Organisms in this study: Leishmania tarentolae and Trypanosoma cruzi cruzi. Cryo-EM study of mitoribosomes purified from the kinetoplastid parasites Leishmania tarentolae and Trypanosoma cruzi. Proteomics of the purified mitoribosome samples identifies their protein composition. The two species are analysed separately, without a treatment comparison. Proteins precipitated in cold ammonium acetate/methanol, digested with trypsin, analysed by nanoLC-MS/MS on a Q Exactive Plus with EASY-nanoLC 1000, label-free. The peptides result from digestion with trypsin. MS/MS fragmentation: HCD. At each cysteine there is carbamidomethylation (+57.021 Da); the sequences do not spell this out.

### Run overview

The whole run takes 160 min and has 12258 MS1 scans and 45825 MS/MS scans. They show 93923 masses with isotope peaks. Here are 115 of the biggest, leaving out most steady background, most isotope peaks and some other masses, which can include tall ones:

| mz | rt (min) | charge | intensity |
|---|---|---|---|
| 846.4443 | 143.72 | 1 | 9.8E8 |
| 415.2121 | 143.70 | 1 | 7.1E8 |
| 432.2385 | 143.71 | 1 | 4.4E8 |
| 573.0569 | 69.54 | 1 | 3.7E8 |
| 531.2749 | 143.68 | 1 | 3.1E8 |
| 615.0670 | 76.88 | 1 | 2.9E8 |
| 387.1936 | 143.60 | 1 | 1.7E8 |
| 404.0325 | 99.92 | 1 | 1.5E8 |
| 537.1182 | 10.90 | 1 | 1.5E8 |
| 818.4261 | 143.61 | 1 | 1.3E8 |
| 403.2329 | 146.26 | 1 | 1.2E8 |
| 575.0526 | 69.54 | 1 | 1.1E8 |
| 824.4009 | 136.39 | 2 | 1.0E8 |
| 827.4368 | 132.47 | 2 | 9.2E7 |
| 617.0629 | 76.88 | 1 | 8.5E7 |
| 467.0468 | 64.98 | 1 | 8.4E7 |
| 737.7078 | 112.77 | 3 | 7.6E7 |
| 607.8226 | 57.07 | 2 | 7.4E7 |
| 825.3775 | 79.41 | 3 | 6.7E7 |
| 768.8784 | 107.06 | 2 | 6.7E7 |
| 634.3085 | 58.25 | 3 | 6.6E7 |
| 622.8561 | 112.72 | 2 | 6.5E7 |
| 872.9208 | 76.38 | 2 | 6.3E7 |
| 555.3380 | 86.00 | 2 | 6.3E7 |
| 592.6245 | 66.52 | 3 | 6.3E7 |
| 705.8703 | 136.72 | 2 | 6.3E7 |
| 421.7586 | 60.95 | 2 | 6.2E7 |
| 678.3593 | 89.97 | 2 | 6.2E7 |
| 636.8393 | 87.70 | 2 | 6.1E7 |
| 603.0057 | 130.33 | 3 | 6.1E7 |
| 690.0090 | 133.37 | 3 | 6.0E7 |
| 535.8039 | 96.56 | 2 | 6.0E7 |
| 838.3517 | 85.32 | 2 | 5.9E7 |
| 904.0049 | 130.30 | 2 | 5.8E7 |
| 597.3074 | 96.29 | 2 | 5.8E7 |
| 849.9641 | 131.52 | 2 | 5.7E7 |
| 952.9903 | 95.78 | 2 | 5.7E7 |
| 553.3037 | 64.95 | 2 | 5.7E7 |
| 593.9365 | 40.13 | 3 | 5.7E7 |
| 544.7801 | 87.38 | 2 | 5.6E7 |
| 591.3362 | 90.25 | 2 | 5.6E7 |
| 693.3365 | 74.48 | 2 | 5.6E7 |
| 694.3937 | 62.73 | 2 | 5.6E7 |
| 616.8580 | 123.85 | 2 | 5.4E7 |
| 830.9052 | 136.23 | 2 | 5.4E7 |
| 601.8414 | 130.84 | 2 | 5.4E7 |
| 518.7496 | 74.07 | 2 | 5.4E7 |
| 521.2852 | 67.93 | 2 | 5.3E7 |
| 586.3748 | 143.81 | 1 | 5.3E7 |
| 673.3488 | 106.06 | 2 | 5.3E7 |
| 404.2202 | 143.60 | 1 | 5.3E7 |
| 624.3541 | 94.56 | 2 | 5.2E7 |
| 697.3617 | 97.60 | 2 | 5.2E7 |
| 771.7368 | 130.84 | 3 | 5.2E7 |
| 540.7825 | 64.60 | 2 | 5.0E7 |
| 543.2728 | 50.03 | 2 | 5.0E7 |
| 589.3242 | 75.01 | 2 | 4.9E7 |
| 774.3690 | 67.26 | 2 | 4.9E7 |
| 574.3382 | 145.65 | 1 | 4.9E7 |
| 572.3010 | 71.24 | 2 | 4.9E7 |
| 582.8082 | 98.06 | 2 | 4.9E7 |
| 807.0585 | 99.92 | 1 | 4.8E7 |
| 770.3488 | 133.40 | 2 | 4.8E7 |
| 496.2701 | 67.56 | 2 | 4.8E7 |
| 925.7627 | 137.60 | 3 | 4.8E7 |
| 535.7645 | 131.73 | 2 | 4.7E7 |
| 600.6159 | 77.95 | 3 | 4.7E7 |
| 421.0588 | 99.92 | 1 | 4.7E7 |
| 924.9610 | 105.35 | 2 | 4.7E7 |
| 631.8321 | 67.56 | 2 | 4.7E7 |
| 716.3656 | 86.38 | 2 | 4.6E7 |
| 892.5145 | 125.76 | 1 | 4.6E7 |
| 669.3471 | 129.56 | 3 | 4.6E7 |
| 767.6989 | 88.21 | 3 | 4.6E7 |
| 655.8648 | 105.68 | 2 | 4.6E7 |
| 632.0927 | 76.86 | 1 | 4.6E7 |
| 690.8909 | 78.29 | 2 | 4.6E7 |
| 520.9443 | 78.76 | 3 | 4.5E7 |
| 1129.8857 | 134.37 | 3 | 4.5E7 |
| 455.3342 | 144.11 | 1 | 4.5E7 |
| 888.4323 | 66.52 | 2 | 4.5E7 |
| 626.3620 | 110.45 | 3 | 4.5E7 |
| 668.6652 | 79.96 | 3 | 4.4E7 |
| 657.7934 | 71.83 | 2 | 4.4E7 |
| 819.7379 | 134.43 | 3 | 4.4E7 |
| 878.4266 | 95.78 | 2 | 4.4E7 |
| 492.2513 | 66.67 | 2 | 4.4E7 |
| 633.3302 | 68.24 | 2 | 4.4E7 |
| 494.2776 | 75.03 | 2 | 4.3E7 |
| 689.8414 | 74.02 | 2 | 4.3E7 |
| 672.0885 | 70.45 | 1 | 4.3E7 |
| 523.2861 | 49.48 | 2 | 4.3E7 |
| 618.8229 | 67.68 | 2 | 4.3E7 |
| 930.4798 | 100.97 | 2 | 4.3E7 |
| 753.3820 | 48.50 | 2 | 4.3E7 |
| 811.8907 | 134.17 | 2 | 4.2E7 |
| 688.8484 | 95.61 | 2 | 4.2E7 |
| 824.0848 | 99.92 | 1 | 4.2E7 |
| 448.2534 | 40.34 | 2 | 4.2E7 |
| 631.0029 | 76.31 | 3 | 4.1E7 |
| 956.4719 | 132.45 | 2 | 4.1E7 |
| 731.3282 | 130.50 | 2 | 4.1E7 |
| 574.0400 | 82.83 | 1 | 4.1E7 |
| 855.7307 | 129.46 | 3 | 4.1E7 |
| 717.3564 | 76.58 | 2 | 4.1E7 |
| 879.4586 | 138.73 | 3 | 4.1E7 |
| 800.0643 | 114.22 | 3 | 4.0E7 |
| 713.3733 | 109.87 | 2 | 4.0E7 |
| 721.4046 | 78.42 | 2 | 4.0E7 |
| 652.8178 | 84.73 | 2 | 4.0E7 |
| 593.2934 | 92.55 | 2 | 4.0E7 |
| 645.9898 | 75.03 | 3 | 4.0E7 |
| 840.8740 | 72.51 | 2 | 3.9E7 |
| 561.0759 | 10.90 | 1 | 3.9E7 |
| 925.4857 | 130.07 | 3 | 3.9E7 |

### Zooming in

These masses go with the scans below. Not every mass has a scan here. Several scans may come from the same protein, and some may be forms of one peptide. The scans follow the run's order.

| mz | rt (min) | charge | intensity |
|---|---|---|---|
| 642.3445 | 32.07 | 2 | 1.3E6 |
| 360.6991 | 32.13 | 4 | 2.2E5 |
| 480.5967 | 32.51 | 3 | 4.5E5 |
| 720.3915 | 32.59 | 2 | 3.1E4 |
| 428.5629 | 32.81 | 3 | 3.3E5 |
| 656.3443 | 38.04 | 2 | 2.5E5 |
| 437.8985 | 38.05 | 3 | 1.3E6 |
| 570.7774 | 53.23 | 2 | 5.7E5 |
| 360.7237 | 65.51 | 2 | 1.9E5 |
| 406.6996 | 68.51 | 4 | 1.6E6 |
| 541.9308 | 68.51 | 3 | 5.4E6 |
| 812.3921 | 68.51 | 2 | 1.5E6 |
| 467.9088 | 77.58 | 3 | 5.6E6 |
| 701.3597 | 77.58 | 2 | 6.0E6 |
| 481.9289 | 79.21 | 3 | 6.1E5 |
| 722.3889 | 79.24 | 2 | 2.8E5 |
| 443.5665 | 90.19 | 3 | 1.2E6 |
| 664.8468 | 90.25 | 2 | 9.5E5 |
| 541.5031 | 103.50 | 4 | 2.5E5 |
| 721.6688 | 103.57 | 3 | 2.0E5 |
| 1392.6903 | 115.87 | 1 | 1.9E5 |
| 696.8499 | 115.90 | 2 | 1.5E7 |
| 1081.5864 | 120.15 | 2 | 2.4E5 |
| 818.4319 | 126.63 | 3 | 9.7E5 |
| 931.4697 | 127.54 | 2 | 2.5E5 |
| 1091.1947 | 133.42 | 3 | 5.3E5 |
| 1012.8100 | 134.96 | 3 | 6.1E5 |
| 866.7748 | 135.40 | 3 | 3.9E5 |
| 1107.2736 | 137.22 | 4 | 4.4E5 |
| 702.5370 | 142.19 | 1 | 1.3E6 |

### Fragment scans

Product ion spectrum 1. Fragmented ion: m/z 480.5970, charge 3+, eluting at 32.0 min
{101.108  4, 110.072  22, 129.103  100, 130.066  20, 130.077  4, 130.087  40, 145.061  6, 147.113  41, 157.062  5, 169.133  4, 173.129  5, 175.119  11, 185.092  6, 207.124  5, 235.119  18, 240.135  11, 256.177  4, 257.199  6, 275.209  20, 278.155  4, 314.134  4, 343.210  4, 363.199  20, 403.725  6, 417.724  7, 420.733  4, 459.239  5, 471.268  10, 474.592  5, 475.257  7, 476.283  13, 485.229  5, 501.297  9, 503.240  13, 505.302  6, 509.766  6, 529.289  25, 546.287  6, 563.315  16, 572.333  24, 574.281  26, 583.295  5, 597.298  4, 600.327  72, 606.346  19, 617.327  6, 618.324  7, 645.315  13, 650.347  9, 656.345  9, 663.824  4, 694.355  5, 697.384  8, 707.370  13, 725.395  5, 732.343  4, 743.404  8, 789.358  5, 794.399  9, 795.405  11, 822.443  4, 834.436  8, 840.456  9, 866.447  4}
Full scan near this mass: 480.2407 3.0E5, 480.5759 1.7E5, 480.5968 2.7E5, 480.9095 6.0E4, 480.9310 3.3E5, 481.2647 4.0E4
Peaks accounted for: y_1 +K at 147.113 | y_2 +K at 275.209 | y_4 +TE at 505.302 | y_5 +T at 606.346 | y_6 +H at 743.404 | y_7 +P at 840.456 | y_7++ at 420.733 | b_2 +RV at 256.177 | b_3 +S at 343.210 | b_4 +W at 529.289 | b_5 +A at 600.327 | b_6 +P at 697.384 | b_7 +H at 834.436 | b_7++ at 417.724 | b_10++ +TTE at 583.295 | y_1-H2O at 129.103 | y_1-NH3 at 130.087 | y_2-H2O at 257.199 | y_6-H2O at 725.395 | y_6-H2O++ at 363.199 | y_7-H2O at 822.443 | b_8-H2O++ at 459.239 | b_9-H2O++ at 509.766 | b_10-H2O++ at 574.281 | a_4 at 501.297 | a_5 at 572.333 | prec-H2O+++ at 474.592 | internal-PH-CO at 207.124 | internal-PH at 235.119 | internal-PHTTEK at 694.355 | K immonium at 101.108 | H immonium at 110.072
Likeliest peptide: RVSWAPHTTEKK
Match probability: 99%
Other candidates: none close
Protein: Uncharacterized protein (LtaPh_1802151, A0A640KF99)
Probable co-eluting peptide: RVCSAASGSSLSTR/3 at m/z 480.24, with y_1 at 175.119 | y_4 at 476.283 | b_4 at 503.240 | y_5 at 563.315 | b_6 at 645.315 | y_6 at 650.347 | y_7 at 707.370 | b_7 at 732.343 | y_8 at 794.399

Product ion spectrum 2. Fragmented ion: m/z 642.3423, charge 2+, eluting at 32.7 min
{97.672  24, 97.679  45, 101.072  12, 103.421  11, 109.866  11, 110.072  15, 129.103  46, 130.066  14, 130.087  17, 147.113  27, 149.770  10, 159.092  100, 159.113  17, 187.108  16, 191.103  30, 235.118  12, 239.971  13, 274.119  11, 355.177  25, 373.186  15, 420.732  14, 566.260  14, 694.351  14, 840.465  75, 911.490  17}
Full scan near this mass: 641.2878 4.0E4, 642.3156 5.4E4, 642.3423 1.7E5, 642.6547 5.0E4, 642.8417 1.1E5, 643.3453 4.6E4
Relative to scan 1, this peptide measures about 156.10 Da lighter. The peaks in common include scan 1's y_1, y_7 and y_7++. Moved by the same mass: scan 1's b_3 to 187.108 (b_2 here), b_4 to 373.186 (b_3 here).
Peaks accounted for: y_1 +K at 147.113 | y_7 at 840.465 | y_7++ at 420.732 | y_8 +A at 911.490 | b_2 +VS at 187.108 | b_3 +W at 373.186 | y_1-H2O at 129.103 | y_1-NH3 at 130.087 | b_3-H2O at 355.177 | a_2 at 159.113 | internal-PH at 235.118 | internal-SW at 274.119 | internal-PHTTE at 566.260 | internal-PHTTEK at 694.351 | H immonium at 110.072 | W immonium at 159.092
Likeliest peptide: VSWAPHTTEKK
Match probability: 90%
Other candidates: none close
Protein: Uncharacterized protein (LtaPh_1802151, A0A640KF99)

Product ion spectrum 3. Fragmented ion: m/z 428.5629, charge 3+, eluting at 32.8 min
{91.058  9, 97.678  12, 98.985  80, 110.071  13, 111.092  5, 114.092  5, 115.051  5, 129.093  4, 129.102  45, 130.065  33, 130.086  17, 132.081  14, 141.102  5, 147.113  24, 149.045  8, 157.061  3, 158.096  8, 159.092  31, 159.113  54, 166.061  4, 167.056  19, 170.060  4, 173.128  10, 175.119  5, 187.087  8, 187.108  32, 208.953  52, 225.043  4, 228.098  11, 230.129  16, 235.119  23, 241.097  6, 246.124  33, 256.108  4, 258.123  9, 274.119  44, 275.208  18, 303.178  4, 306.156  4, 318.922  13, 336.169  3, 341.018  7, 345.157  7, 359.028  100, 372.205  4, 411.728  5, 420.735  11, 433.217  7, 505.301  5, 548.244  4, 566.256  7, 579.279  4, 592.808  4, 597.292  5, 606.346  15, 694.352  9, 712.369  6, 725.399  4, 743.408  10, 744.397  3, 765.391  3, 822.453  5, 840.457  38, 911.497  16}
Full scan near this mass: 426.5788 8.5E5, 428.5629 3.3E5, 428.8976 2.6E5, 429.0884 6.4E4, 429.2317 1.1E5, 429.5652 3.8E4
Same neutral mass as scan 2, at another charge and at about the same time. The peaks in common include scan 2's b_2, y_1, y_7, y_7++ and y_8.
Peaks accounted for: y_1 +K at 147.113 | y_2 +K at 275.208 | y_4 +TE at 505.301 | y_5 +T at 606.346 | y_6 +H at 743.408 | y_6++ at 372.205 | y_7 +P at 840.457 | y_7++ at 420.735 | y_8 +A at 911.497 | y_10++ +SW at 592.808 | b_2 +VS at 187.108 | y_1-H2O at 129.102 | y_1-NH3 at 130.086 | y_6-H2O at 725.399 | y_7-H2O at 822.453 | y_7-H2O++ at 411.728 | a_2 at 159.113 | internal-APH at 306.156 | internal-PHT at 336.169 | internal-SWA at 345.157 | internal-PHTTE at 566.256 | internal-PHTTEK at 694.352 | H immonium at 110.071 | W immonium at 159.092
Likeliest peptide: VSWAPHTTEKK
Match probability: 99%
Other candidates: none close
Protein: Uncharacterized protein (LtaPh_1802151, A0A640KF99)

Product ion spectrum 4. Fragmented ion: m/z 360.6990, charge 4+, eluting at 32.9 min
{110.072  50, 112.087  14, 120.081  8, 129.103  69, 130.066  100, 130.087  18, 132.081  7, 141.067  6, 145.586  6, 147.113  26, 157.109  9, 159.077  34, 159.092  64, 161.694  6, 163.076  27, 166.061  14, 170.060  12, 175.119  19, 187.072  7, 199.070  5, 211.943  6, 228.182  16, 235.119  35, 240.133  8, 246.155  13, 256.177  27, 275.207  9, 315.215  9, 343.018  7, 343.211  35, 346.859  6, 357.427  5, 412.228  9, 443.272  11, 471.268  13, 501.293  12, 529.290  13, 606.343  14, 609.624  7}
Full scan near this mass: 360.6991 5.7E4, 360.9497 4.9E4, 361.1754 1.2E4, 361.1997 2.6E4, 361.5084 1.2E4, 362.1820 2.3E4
The same neutral mass as scan 1, at another charge. Recurring here: that scan's b_2, b_3, b_4, y_1, y_2 and y_5.
Peaks accounted for: y_1 +K at 147.113 | y_2 +K at 275.207 | y_5 +TTE at 606.343 | b_2 +RV at 256.177 | b_3 +S at 343.211 | b_4 +W at 529.290 | y_1-H2O at 129.103 | y_1-NH3 at 130.087 | b_2-NH3++ at 120.081 | a_2 at 228.182 | a_3 at 315.215 | a_4 at 501.293 | H immonium at 110.072 | R-NH3 immonium at 112.087 | W immonium at 159.092
Likeliest peptide: RVSWAPHTTEKK
Match probability: 99%
Other candidates: none close
Protein: Uncharacterized protein (LtaPh_1802151, A0A640KF99)

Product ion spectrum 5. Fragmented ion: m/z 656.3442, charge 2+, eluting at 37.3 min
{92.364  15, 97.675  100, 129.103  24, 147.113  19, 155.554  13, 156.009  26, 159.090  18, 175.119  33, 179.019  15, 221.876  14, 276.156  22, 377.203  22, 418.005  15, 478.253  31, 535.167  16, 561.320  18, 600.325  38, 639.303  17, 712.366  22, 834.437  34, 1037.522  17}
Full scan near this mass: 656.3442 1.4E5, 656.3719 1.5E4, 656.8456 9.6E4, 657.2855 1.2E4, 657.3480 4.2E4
Compared with scan 1, this peptide measures about 128.10 Da lighter. The peaks in common include that scan's b_5, b_7 and y_1. Moved by the same mass: that scan's y_4 to 377.203 (y_3 here), y_5 to 478.253 (y_4 here), y_7 to 712.366 (y_6 here).
Peaks accounted for: y_1 +K at 147.113 | y_2 +E at 276.156 | y_3 +T at 377.203 | y_4 +T at 478.253 | y_6 +PH at 712.366 | b_5 at 600.325 | b_7 +PH at 834.437 | y_1-H2O at 129.103 | W immonium at 159.090
Likeliest peptide: RVSWAPHTTEK
Match probability: 99%
Other candidates: none close
Protein: Uncharacterized protein (LtaPh_1802151, A0A640KF99)

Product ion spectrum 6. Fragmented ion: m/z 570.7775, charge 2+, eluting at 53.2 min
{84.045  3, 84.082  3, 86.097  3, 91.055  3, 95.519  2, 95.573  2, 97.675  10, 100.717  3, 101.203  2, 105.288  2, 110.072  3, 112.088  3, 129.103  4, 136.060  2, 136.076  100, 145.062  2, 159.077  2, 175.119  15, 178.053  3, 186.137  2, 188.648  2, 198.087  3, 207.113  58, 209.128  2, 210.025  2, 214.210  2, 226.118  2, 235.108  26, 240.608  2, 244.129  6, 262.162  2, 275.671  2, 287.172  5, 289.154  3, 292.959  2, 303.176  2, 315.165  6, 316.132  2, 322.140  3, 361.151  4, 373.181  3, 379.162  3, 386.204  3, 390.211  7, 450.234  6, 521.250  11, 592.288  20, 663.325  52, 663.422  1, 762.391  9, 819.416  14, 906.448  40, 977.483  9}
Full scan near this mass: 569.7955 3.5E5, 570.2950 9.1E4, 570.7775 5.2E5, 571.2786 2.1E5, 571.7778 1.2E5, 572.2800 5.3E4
Peaks accounted for: y_1 +R at 175.119 | y_2 +Q at 303.176 | y_3 +S at 390.211 | y_4 +M at 521.250 | y_5 +A at 592.288 | y_6 +A at 663.325 | y_7 +V at 762.391 | y_8 +G at 819.416 | y_9 +S at 906.448 | y_10 +A at 977.483 | b_2 +YA at 235.108 | b_3 +S at 322.140 | b_4 +G at 379.162 | y_3-NH3 at 373.181 | b_4-H2O at 361.151 | a_2 at 207.113 | internal-SG at 145.062 | internal-AS at 159.077 | internal-SGV-H2O at 226.118 | internal-SGV at 244.129 | internal-ASGV at 315.165 | Q-NH3 immonium at 84.045 | R-NH3 immonium at 112.088 | Y immonium at 136.076
Likeliest peptide: YASGVAAMSQR
Match probability: 99%
Other candidates: none close
Protein: Pre-mRNA-processing factor 19 (LtaPh_2726100, A0A640KLK2)

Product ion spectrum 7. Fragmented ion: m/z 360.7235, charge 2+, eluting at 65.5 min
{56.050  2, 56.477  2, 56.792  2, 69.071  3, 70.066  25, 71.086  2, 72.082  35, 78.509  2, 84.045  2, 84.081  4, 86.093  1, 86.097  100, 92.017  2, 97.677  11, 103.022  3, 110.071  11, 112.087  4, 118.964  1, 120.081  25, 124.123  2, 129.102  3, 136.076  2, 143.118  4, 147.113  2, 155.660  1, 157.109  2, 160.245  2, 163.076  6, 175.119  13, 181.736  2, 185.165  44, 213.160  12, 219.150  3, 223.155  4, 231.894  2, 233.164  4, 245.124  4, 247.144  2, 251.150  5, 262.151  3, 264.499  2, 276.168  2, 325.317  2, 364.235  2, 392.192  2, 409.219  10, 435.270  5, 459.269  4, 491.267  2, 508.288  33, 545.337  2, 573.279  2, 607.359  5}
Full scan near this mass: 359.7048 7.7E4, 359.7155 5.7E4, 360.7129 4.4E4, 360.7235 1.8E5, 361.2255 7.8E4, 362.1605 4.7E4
Peaks accounted for: none
Likeliest peptide: none found

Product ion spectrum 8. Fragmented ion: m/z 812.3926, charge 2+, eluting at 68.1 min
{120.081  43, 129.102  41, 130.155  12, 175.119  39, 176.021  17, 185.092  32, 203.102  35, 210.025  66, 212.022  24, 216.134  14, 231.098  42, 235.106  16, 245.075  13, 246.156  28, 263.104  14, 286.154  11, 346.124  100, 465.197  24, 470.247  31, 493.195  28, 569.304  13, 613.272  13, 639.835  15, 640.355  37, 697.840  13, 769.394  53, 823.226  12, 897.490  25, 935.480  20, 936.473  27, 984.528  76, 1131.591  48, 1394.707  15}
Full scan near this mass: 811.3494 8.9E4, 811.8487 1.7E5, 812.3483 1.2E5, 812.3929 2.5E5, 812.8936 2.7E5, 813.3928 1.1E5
Peaks accounted for: y_1 +R at 175.119 | y_2 +A at 246.156 | y_4 +SH at 470.247 | y_6 +AV at 640.355 | y_7 +E at 769.394 | y_8 +K at 897.490 | y_9 +S at 984.528 | y_10 +F at 1131.591 | y_11++ +F at 639.835 | b_2 +TE at 231.098 | b_3 +D at 346.124 | b_4 +F at 493.195 | a_2 at 203.102 | a_4 at 465.197 | internal-SK at 216.134 | internal-FS at 235.106 | internal-ED at 245.075 | internal-DF at 263.104 | F immonium at 120.081
Likeliest peptide: TEDFFSKEAVSHAR
Match probability: 99%
Other candidates: none close
Protein: Uncharacterized protein (LtaPh_1802151, A0A640KF99)

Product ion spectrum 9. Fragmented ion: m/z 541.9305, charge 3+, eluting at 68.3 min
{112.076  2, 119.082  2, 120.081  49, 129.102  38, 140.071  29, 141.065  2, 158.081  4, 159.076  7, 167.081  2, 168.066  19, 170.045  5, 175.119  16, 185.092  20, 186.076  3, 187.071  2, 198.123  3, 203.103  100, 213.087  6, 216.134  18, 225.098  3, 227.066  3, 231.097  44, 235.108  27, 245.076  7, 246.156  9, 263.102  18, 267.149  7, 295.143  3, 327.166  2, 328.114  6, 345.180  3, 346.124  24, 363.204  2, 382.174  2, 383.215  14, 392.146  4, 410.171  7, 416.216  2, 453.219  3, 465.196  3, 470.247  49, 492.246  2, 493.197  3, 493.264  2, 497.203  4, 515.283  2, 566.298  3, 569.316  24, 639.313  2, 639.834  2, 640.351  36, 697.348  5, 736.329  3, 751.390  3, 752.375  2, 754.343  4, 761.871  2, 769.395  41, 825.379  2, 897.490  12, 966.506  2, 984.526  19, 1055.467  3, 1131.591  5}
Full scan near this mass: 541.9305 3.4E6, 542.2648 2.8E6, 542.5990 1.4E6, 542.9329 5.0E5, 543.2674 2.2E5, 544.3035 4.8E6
The same neutral mass as scan 8, in a different charge state and at about the same time. Recurring here: that scan's y_2, y_4, y_6, y_7, y_8, y_9, y_10 and y_11++.
Peaks accounted for: y_1 +R at 175.119 | y_2 +A at 246.156 | y_3 +H at 383.215 | y_4 +S at 470.247 | y_5 +V at 569.316 | y_6 +A at 640.351 | y_7 +E at 769.395 | y_8 +K at 897.490 | y_9 +S at 984.526 | y_10 +F at 1131.591 | y_10++ at 566.298 | y_11++ +F at 639.834 | y_12++ +D at 697.348 | y_13++ +E at 761.871 | b_2 +TE at 231.097 | b_3 +D at 346.124 | b_4 +F at 493.197 | b_9 at 1055.467 | y_4-NH3 at 453.219 | y_7-H2O at 751.390 | y_7-NH3 at 752.375 | y_9-H2O at 966.506 | b_2-H2O at 213.087 | b_3-H2O at 328.114 | a_2 at 203.103 | a_4 at 465.196 | internal-SK-H2O at 198.123 | internal-SK at 216.134 | internal-SH at 225.098 | internal-ED-H2O at 227.066 | internal-FS at 235.108 | internal-ED at 245.076 | internal-DF at 263.102 | internal-FF-CO at 267.149 | internal-FF at 295.143 | internal-FSK at 363.204 | internal-FFS at 382.174 | internal-EDF at 392.146 | internal-DFF at 410.171 | internal-SKEA at 416.216 | internal-FSKE at 492.246 | internal-DFFS at 497.203 | F immonium at 120.081
Likeliest peptide: TEDFFSKEAVSHAR
Match probability: 99%
Other candidates: none close
Protein: Uncharacterized protein (LtaPh_1802151, A0A640KF99)

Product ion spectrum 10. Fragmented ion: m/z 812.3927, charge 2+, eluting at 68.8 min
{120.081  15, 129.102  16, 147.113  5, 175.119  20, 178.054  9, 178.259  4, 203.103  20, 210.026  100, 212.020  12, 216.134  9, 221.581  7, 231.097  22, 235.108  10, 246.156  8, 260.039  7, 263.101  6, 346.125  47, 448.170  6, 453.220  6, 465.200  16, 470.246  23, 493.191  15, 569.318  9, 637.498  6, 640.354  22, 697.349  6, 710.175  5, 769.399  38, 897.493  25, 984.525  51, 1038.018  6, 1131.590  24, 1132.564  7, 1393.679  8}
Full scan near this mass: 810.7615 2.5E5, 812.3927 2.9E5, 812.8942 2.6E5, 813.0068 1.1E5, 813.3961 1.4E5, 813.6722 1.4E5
The same precursor as scan 8. Shared peaks include that scan's y_1, y_2, y_4, y_6, y_7, y_8, y_9 and y_10.
Peaks accounted for: y_1 +R at 175.119 | y_2 +A at 246.156 | y_4 +SH at 470.246 | y_5 +V at 569.318 | y_6 +A at 640.354 | y_7 +E at 769.399 | y_8 +K at 897.493 | y_9 +S at 984.525 | y_10 +F at 1131.590 | y_12 +DF at 1393.679 | y_12++ at 697.349 | b_2 +TE at 231.097 | b_3 +D at 346.125 | b_4 +F at 493.191 | y_4-NH3 at 453.220 | a_2 at 203.103 | a_4 at 465.200 | internal-SK at 216.134 | internal-FS at 235.108 | internal-DF at 263.101 | F immonium at 120.081
Likeliest peptide: TEDFFSKEAVSHAR
Match probability: 99%
Other candidates: none close
Protein: Uncharacterized protein (LtaPh_1802151, A0A640KF99)

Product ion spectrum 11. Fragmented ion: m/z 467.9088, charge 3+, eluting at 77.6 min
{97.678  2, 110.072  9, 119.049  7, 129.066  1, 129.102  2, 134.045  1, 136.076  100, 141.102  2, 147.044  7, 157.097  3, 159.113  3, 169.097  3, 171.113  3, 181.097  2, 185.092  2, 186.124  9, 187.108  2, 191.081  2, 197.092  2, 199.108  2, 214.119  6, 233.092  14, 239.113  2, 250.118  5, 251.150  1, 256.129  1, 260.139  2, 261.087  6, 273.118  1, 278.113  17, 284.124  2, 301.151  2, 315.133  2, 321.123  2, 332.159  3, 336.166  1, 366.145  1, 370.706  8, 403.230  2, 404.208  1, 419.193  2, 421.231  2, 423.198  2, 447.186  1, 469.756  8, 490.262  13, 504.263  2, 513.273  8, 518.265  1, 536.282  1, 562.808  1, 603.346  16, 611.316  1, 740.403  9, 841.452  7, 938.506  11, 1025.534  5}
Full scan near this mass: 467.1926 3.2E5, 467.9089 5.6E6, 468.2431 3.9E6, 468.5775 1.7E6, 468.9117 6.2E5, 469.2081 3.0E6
Peaks accounted for: y_1 +D at 134.045 | y_3 +LR at 403.230 | y_4 +S at 490.262 | y_5 +L at 603.346 | y_6 +H at 740.403 | y_6++ at 370.706 | y_7 +T at 841.452 | y_7++ at 421.231 | y_8 +P at 938.506 | y_8++ at 469.756 | y_9 +S at 1025.534 | y_9++ at 513.273 | y_10++ +V at 562.808 | b_2 +YN at 278.113 | y_2-NH3 at 273.118 | y_9-H2O++ at 504.263 | y_11-NH3++ at 611.316 | b_2-NH3 at 261.087 | b_4-NH3 at 447.186 | a_2 at 250.118 | internal-SP-CO at 157.097 | internal-VS-CO at 159.113 | internal-VS-H2O at 169.097 | internal-PT-CO at 171.113 | internal-PT-H2O at 181.097 | internal-SP at 185.092 | internal-NV-CO at 186.124 | internal-VS at 187.108 | internal-PT at 199.108 | internal-NV at 214.119 | internal-TH at 239.113 | internal-HL at 251.150 | internal-NVS at 301.151 | internal-PTH at 336.166 | internal-SPTH at 423.198 | internal-PTHLS at 536.282 | H immonium at 110.072 | Y immonium at 136.076
Likeliest peptide: YNVSPTHLSLRD
Match probability: 99%
Other candidates: none close
Protein: Uncharacterized protein (LtaPh_1802151, A0A640KF99)

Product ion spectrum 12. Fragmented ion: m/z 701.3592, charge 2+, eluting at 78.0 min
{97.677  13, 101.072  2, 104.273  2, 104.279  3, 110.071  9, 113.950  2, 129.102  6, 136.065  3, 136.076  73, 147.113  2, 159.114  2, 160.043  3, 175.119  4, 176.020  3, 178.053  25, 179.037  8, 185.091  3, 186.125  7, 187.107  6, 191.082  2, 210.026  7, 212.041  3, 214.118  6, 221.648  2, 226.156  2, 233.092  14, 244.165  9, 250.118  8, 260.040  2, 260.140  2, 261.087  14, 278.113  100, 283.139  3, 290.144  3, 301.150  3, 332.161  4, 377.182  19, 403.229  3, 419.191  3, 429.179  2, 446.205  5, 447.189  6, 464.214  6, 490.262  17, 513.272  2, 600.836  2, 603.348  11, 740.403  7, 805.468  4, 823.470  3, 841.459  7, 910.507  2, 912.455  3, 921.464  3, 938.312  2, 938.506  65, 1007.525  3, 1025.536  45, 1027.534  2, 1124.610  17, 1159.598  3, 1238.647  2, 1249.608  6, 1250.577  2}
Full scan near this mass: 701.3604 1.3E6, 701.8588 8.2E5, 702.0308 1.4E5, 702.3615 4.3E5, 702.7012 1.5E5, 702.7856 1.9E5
The same neutral mass as scan 11, in a different charge state and at about the same time. The peaks in common include that scan's y_3, y_4, y_5, y_6, y_7, y_8, y_9 and y_9++.
Peaks accounted for: y_2 +RD at 290.144 | y_3 +L at 403.229 | y_4 +S at 490.262 | y_5 +L at 603.348 | y_6 +H at 740.403 | y_7 +T at 841.459 | y_8 +P at 938.506 | y_9 +S at 1025.536 | y_9++ at 513.272 | y_10 +V at 1124.610 | y_11 +N at 1238.647 | b_2 +YN at 278.113 | b_3 +V at 377.182 | b_4 +S at 464.214 | b_8 at 912.455 | y_9-H2O at 1007.525 | b_2-NH3 at 261.087 | b_4-H2O at 446.205 | b_4-NH3 at 447.189 | a_2 at 250.118 | internal-VS-CO at 159.114 | internal-SP at 185.091 | internal-NV-CO at 186.125 | internal-VS at 187.107 | internal-NV at 214.118 | internal-NVS-H2O at 283.139 | internal-NVS at 301.150 | H immonium at 110.071 | Y immonium at 136.076
Likeliest peptide: YNVSPTHLSLRD
Match probability: 99%
Other candidates: none close
Protein: Uncharacterized protein (LtaPh_1802151, A0A640KF99)

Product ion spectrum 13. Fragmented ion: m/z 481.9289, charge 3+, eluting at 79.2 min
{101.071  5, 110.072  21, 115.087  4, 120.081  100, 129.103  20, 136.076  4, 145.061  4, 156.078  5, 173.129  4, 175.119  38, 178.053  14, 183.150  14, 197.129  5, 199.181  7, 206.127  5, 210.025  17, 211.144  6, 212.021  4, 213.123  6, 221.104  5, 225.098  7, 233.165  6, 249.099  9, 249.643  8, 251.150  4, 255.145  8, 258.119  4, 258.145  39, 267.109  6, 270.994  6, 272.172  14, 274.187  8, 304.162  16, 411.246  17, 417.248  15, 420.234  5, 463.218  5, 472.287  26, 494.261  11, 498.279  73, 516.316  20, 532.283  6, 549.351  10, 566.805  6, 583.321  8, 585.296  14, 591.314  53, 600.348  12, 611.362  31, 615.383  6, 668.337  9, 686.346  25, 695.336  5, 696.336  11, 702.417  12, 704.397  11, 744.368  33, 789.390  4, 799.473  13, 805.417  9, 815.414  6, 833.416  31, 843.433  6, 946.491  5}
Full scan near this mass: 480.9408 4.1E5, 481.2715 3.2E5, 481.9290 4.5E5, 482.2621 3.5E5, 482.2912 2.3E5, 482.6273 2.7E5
Peaks accounted for: y_1 +R at 175.119 | y_2 +V at 274.187 | y_3 +H at 411.246 | y_3++ at 206.127 | y_4 +S at 498.279 | y_4++ at 249.643 | y_5 +I at 611.362 | b_5 at 585.296 | b_6 +T at 686.346 | b_7 +F at 833.416 | b_8 +I at 946.491 | b_6-H2O at 668.337 | a_7 at 805.417 | internal-SH at 225.098 | H immonium at 110.072 | F immonium at 120.081
Likeliest peptide: ELRADTFISHVR
Match probability: 99%
Other candidates: none close
Protein: Pre-mRNA-processing factor 19 (LtaPh_2726100, A0A640KLK2)
Probable co-eluting peptide: GKHLLPPSVVLER/3 at m/z 482.29, with y_2 at 304.162 | y_3 at 417.248 | y_4 at 516.316 | b_5 at 549.351 | y_5 at 615.383 | y_6 at 702.417 | y_7 at 799.473

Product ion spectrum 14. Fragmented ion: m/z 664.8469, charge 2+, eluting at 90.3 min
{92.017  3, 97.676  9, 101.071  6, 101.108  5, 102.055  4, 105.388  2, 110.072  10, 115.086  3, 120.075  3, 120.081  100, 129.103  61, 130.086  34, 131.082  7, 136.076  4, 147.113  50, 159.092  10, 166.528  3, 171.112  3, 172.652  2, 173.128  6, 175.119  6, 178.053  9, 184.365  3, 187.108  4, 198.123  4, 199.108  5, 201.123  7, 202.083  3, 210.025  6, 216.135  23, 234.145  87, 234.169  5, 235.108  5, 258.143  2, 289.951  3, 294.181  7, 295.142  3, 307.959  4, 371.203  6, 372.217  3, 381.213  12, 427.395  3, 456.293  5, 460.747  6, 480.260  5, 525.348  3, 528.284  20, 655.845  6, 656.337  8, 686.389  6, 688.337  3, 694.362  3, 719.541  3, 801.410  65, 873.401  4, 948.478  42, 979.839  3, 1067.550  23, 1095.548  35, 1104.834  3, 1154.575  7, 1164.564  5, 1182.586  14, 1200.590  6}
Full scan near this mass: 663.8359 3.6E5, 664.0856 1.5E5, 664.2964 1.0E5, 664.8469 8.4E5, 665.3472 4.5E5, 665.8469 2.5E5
Peaks accounted for: y_1 +K at 147.113 | y_2 +S at 234.145 | y_3 +F at 381.213 | y_4 +F at 528.284 | y_7 +TED at 873.401 | b_2 +LS at 201.123 | b_4 +VR at 456.293 | b_6 +TE at 686.389 | b_7 +D at 801.410 | b_8 +F at 948.478 | b_9 +F at 1095.548 | b_10 +S at 1182.586 | y_1-H2O at 129.103 | y_1-NH3 at 130.086 | y_2-H2O at 216.135 | b_10-H2O at 1164.564 | a_2 at 173.128 | a_9 at 1067.550 | prec-H2O++ at 655.845 | prec-NH3++ at 656.337 | internal-SV at 187.108 | internal-FS at 235.108 | internal-FF at 295.142 | K immonium at 101.108 | E immonium at 102.055 | F immonium at 120.081
Likeliest peptide: LSVRTEDFFSK
Match probability: 99%
Other candidates: none close
Protein: Uncharacterized protein (LtaPh_1802151, A0A640KF99)

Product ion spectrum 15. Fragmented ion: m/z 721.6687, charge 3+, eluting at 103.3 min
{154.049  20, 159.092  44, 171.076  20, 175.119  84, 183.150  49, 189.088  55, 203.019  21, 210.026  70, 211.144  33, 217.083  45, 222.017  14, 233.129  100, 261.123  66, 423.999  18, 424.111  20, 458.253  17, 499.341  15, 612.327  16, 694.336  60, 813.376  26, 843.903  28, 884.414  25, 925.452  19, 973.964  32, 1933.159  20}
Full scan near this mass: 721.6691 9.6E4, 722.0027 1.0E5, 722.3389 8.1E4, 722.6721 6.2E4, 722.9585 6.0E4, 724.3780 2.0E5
Peaks accounted for: y_1 +R at 175.119 | y_13++ at 843.903 | y_15++ +PY at 973.964 | b_2 +SE at 217.083 | a_2 at 189.088
Likeliest peptide: SEPYFEEEIEAYRAHHR
Match probability: 90%
Other candidates: none close
Protein: Uncharacterized protein (LtaPh_1802151, A0A640KF99)

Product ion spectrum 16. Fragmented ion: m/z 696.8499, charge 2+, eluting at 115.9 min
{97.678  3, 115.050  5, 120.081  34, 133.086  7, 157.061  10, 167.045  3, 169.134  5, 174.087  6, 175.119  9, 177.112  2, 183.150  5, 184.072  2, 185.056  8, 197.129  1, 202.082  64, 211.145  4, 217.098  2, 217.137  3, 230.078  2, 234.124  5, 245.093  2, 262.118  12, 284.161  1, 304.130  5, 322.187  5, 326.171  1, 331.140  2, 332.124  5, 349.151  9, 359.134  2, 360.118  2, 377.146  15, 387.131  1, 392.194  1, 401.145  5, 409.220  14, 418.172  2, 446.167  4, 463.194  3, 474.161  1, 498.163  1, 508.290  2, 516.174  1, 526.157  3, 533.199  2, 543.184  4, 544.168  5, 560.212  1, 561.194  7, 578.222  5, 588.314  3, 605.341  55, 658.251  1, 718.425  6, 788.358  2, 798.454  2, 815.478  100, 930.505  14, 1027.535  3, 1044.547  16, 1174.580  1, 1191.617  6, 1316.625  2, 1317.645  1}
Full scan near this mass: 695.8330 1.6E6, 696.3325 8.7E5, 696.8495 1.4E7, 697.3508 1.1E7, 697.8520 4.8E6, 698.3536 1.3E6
Peaks accounted for: y_1 +R at 175.119 | y_2 +F at 322.187 | y_3 +S at 409.220 | y_4 +V at 508.290 | y_5 +P at 605.341 | y_6 +L at 718.425 | y_7 +P at 815.478 | y_8 +D at 930.505 | y_9 +N at 1044.547 | y_10 +F at 1191.617 | b_2 +SN at 202.082 | b_3 +F at 349.151 | b_4 +N at 463.194 | b_5 +D at 578.222 | b_7 +PL at 788.358 | y_3-NH3 at 392.194 | y_5-NH3 at 588.314 | y_7-NH3 at 798.454 | y_10-NH3 at 1174.580 | b_2-H2O at 184.072 | b_2-NH3 at 185.056 | b_3-H2O at 331.140 | b_3-NH3 at 332.124 | b_4-NH3 at 446.167 | b_5-H2O at 560.212 | b_5-NH3 at 561.194 | b_6-NH3 at 658.251 | a_2 at 174.087 | internal-PV-CO at 169.134 | internal-PL-CO at 183.150 | internal-PV at 197.129 | internal-PL at 211.145 | internal-ND at 230.078 | internal-NF-CO at 234.124 | internal-NF at 262.118 | internal-PVS at 284.161 | internal-DPL at 326.171 | internal-FND at 377.146 | F immonium at 120.081
Likeliest peptide: SNFNDPLPVSFR
Match probability: 99%
Other candidates: none close
Protein: Uncharacterized protein (LtaPh_1802151, A0A640KF99)

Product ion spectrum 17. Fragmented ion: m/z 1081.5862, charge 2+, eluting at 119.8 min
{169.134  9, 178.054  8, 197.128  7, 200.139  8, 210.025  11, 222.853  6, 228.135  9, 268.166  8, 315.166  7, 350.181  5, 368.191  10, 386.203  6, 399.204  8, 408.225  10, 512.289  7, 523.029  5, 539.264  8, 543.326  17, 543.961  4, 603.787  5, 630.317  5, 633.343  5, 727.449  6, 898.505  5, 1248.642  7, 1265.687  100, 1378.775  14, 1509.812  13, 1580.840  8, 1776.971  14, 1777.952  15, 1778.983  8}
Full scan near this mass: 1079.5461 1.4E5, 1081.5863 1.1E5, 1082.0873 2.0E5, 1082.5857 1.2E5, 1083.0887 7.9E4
Peaks accounted for: y_5 at 543.326 | y_7 +AI at 727.449 | y_12 at 1265.687 | y_12++ at 633.343 | y_13 +L at 1378.775 | y_14 +M at 1509.812 | y_15 +A at 1580.840 | y_17 +PV at 1776.971 | b_2 +QV at 228.135 | b_3 +S at 315.166 | b_4 +A at 386.203 | y_12-NH3 at 1248.642 | b_4-H2O at 368.191 | a_2 at 200.139 | internal-PV-CO at 169.134 | internal-PV at 197.128 | internal-APV at 268.166 | internal-PVAM at 399.204 | internal-PVAML at 512.289
Likeliest peptide: QVSAPVAMLPPNTEAIPATVR
Match probability: 90%
Other candidates: none close
Protein: Pre-mRNA-processing factor 19 (LtaPh_2726100, A0A640KLK2)

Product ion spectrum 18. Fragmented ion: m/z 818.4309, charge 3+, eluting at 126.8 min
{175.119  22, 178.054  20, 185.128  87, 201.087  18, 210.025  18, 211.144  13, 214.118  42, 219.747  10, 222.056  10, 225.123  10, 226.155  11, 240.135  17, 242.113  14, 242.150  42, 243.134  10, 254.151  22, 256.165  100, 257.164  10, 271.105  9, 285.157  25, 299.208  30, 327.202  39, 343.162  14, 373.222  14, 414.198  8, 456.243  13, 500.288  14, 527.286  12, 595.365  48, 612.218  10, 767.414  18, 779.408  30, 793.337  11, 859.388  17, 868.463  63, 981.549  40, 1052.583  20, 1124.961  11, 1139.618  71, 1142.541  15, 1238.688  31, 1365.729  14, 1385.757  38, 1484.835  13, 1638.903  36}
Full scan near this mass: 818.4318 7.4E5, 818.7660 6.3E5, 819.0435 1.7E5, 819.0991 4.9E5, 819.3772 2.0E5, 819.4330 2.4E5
Peaks accounted for: y_1 +R at 175.119 | y_5 at 595.365 | y_7 +GD at 767.414 | y_8 +T at 868.463 | y_9 +I at 981.549 | y_10 +A at 1052.583 | y_11 +S at 1139.618 | y_12 +V at 1238.688 | y_13 +F at 1385.757 | y_14 +V at 1484.835 | y_16 +PG at 1638.903 | b_2 +LA at 185.128 | b_3 +A at 256.165 | b_4 +A at 327.202 | b_6 +AE at 527.286 | y_2-NH3 at 257.164 | a_4 at 299.208 | internal-AE at 201.087 | internal-AAA at 214.118 | internal-SPG at 242.113 | internal-PGV at 254.151 | internal-AAAA at 285.157 | internal-AAAE at 343.162 | internal-PGVFV at 500.288
Likeliest peptide: LAAAAENSSPGVFVSAITGDHAIVR
Match probability: 99%
Other candidates: none close
Protein: Pre-mRNA-processing factor 19 (LtaPh_2726100, A0A640KLK2)

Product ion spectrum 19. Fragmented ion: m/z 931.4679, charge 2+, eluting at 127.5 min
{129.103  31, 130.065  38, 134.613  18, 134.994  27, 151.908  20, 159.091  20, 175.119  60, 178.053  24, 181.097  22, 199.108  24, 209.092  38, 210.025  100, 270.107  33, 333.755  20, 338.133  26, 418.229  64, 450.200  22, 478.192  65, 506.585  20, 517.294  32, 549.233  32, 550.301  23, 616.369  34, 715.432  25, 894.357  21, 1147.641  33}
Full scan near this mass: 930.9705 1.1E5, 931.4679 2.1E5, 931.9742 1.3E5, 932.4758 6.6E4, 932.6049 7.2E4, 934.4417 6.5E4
Peaks accounted for: none
Likeliest peptide: unknown

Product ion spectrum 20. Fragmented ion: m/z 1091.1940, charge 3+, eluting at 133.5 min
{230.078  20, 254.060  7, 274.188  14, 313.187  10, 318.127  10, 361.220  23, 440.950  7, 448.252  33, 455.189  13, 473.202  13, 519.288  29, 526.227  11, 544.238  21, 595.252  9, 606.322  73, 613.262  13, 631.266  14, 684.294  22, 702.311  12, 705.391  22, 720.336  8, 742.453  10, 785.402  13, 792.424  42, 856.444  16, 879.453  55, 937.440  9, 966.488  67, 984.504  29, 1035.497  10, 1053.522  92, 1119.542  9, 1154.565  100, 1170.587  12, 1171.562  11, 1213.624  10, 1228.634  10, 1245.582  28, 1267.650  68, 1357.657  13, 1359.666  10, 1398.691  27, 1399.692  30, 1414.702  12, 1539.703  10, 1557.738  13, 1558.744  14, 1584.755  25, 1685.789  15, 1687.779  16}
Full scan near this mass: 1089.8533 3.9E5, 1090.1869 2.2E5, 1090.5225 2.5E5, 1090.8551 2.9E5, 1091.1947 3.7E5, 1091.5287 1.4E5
Peaks accounted for: y_2 +VR at 274.188 | y_3 +S at 361.220 | y_4 +S at 448.252 | y_5 +A at 519.288 | y_6 +S at 606.322 | y_7 +V at 705.391 | y_8 +S at 792.424 | y_9 +S at 879.453 | y_10 +S at 966.488 | y_11 +S at 1053.522 | y_12 +T at 1154.565 | y_13 +L at 1267.650 | y_14 +M at 1398.691 | y_15 +W at 1584.755 | b_6 at 473.202 | b_7 +A at 544.238 | b_8 +S at 631.266 | b_9 +A at 702.311 | b_14 at 1228.634 | b_15 +E at 1357.657 | b_17 +EA at 1557.738 | b_18 +Q at 1685.789 | y_11-H2O at 1035.497 | y_21-H2O++ at 1119.542 | b_6-H2O at 455.189 | b_7-H2O at 526.227 | b_8-H2O at 613.262 | b_9-H2O at 684.294 | internal-PSK at 313.187 | internal-WM at 318.127 | y_14 13C at 1399.692 | b_17 13C at 1558.744
Likeliest peptide: DAAGSAASAPSKLTEEAQWMLTSSSSVSASSVR selected as M+2
Match probability: 99%
Other candidates: none close
Protein: Pre-mRNA-processing factor 19 (LtaPh_2726100, A0A640KLK2)

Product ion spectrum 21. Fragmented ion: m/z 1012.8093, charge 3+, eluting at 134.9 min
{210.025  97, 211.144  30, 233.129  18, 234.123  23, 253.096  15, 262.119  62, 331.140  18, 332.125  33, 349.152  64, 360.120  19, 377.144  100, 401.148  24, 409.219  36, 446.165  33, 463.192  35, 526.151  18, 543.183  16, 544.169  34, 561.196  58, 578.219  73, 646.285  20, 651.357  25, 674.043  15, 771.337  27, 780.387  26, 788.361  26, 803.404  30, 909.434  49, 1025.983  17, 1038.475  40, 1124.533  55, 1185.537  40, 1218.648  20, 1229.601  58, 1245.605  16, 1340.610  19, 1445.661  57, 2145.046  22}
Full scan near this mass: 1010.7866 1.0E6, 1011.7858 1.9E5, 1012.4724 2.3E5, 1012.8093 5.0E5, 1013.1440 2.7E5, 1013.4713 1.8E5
Peaks accounted for: y_3 +AYR at 409.219 | y_6 +EIE at 780.387 | y_7 +E at 909.434 | y_8 +E at 1038.475 | y_9 +F at 1185.537 | y_11 +PY at 1445.661 | y_18++ at 1124.533 | y_20++ +PL at 1229.601 | b_3 +SNF at 349.152 | b_4 +N at 463.192 | b_5 +D at 578.219 | b_7 +PL at 788.361 | b_3-H2O at 331.140 | b_3-NH3 at 332.125 | b_4-NH3 at 446.165 | b_5-NH3 at 561.196 | b_7-NH3 at 771.337 | b_23-H2O++ at 1340.610 | internal-PL at 211.144 | internal-NF-CO at 234.123 | internal-NF at 262.119 | internal-FND at 377.144
Likeliest peptide: SNFNDPLPVSFRSEPYFEEEIEAYR selected as M+1
Match probability: 90%
Other candidates: none close
Protein: Uncharacterized protein (LtaPh_1802151, A0A640KF99)

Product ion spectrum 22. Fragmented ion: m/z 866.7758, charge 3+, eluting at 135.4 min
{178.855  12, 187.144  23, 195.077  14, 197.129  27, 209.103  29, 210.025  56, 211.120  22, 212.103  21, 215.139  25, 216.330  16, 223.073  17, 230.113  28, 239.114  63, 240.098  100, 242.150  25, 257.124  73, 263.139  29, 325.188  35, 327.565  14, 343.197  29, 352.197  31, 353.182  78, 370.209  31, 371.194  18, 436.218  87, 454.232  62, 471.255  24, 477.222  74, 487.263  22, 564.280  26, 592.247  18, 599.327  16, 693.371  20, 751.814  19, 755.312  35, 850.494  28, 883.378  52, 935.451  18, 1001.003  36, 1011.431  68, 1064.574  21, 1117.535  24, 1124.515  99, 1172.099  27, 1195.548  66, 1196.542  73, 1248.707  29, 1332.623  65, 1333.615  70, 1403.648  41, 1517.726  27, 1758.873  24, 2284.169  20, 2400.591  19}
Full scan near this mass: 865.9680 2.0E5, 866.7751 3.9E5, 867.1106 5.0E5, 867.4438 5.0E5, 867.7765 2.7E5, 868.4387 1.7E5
Peaks accounted for: y_4 at 477.222 | y_4++ at 239.114 | y_5 +D at 592.247 | y_6 +Y at 755.312 | y_7 +Q at 883.378 | y_8 +Q at 1011.431 | y_9 +L at 1124.515 | y_10 +A at 1195.548 | y_11 +H at 1332.623 | y_12 +A at 1403.648 | y_15 +LEL at 1758.873 | b_2 +QQ at 257.124 | b_3 +L at 370.209 | b_4 +T at 471.255 | y_16-NH3++ at 935.451 | b_2-NH3 at 240.098 | b_3-H2O at 352.197 | b_3-NH3 at 353.182 | b_4-NH3 at 454.232 | b_9-H2O at 1064.574 | b_11-H2O at 1248.707 | b_12-H2O++ at 693.371 | internal-LT-CO at 187.144 | internal-LT-H2O at 197.129 | internal-AH at 209.103 | internal-TQ-H2O at 212.103 | internal-LT at 215.139 | internal-TQ at 230.113 | internal-QL at 242.150 | internal-QLT-H2O at 325.188 | internal-QLT at 343.197 | internal-QLE at 371.194 | y_10 13C at 1196.542 | y_11 13C at 1333.615
Likeliest peptide: QQLTQLQLELAHALQQYDAACR
Match probability: 99%
Other candidates: none close
Protein: Pre-mRNA-processing factor 19 (LtaPh_2726100, A0A640KLK2)

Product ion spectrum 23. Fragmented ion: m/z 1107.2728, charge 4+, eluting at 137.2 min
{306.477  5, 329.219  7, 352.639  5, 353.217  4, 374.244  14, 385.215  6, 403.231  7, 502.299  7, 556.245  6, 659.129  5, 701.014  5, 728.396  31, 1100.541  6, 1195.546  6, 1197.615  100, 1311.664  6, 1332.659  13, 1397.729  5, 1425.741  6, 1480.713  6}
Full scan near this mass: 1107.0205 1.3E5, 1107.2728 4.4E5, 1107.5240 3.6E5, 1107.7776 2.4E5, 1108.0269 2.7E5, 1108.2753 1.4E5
Peaks accounted for: y_3 +QQK at 403.231 | y_4 +V at 502.299 | y_6 +PE at 728.396 | y_11 at 1197.615 | b_3 +LLF at 374.244 | b_33+++ at 1195.546
Likeliest peptide: LLFSGFDDDDFACFVFPSHSPDAGKEVNIPGDSLPEVQQK selected as M+1
Match probability: 55%
Other candidates: none close
Protein: Translation elongation factor KOW-like domain-containing protein (LtaPh_2517300, A0A640KIG8), if the peptide is right

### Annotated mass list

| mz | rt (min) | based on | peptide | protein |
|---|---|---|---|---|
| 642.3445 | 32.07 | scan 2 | VSWAPHTTEKK | Uncharacterized protein (A0A640KF99) |
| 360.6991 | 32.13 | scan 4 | RVSWAPHTTEKK | Uncharacterized protein (A0A640KF99) |
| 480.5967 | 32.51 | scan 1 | RVSWAPHTTEKK | Uncharacterized protein (A0A640KF99) |
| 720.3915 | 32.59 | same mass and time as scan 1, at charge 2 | RVSWAPHTTEKK | Uncharacterized protein (A0A640KF99) |
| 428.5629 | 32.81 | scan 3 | VSWAPHTTEKK | Uncharacterized protein (A0A640KF99) |
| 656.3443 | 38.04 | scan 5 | RVSWAPHTTEK | Uncharacterized protein (A0A640KF99) |
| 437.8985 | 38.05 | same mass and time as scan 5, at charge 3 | RVSWAPHTTEK | Uncharacterized protein (A0A640KF99) |
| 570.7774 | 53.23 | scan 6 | YASGVAAMSQR | Pre-mRNA-processing factor 19 (A0A640KLK2) |
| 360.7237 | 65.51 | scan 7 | no label | - |
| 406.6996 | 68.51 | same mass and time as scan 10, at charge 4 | TEDFFSKEAVSHAR | Uncharacterized protein (A0A640KF99) |
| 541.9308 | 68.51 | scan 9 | TEDFFSKEAVSHAR | Uncharacterized protein (A0A640KF99) |
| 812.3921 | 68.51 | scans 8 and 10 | TEDFFSKEAVSHAR | Uncharacterized protein (A0A640KF99) |
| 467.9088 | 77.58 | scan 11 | YNVSPTHLSLRD | Uncharacterized protein (A0A640KF99) |
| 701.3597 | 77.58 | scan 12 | YNVSPTHLSLRD | Uncharacterized protein (A0A640KF99) |
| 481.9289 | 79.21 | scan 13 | ELRADTFISHVR | Pre-mRNA-processing factor 19 (A0A640KLK2) |
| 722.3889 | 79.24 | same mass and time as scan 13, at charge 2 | ELRADTFISHVR | Pre-mRNA-processing factor 19 (A0A640KLK2) |
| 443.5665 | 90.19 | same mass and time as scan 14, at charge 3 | LSVRTEDFFSK | Uncharacterized protein (A0A640KF99) |
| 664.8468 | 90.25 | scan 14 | LSVRTEDFFSK | Uncharacterized protein (A0A640KF99) |
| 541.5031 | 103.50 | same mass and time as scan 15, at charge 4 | SEPYFEEEIEAYRAHHR | Uncharacterized protein (A0A640KF99) |
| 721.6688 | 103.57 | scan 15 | SEPYFEEEIEAYRAHHR | Uncharacterized protein (A0A640KF99) |
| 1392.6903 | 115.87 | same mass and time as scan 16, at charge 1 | SNFNDPLPVSFR | Uncharacterized protein (A0A640KF99) |
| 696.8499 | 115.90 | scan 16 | SNFNDPLPVSFR | Uncharacterized protein (A0A640KF99) |
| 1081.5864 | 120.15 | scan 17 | QVSAPVAMLPPNTEAIPATVR | Pre-mRNA-processing factor 19 (A0A640KLK2) |
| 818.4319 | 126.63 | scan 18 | LAAAAENSSPGVFVSAITGDHAIVR | Pre-mRNA-processing factor 19 (A0A640KLK2) |
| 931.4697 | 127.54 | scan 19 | no label | - |
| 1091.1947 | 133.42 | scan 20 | DAAGSAASAPSKLTEEAQWMLTSSSSVSASSVR selected as M+2 | Pre-mRNA-processing factor 19 (A0A640KLK2) |
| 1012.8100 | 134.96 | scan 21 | SNFNDPLPVSFRSEPYFEEEIEAYR selected as M+1 | Uncharacterized protein (A0A640KF99) |
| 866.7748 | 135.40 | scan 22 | QQLTQLQLELAHALQQYDAACR | Pre-mRNA-processing factor 19 (A0A640KLK2) |
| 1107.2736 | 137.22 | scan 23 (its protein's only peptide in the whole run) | LLFSGFDDDDFACFVFPSHSPDAGKEVNIPGDSLPEVQQK selected as M+1 (uncertain) | Translation elongation factor KOW-like domain-containing protein (A0A640KIG8), if the peptide is right (rests on one peptide) |
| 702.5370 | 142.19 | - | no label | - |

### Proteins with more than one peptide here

- Scans 1, 2, 3, 4, 5, 8, 9, 10, 11, 12, 14, 15, 16 and 21: 9 peptides of Uncharacterized protein (LtaPh_1802151, A0A640KF99). These scans cover residues 32-61, 71-99 and 107-118 of its 118 residues.
- Scans 6, 13, 17, 18, 20 and 22: 6 peptides of Pre-mRNA-processing factor 19 (LtaPh_2726100, A0A640KLK2). These scans cover residues 97-118, 174-206, 211-235, 292-302, 372-383 and 419-439 of its 513 residues.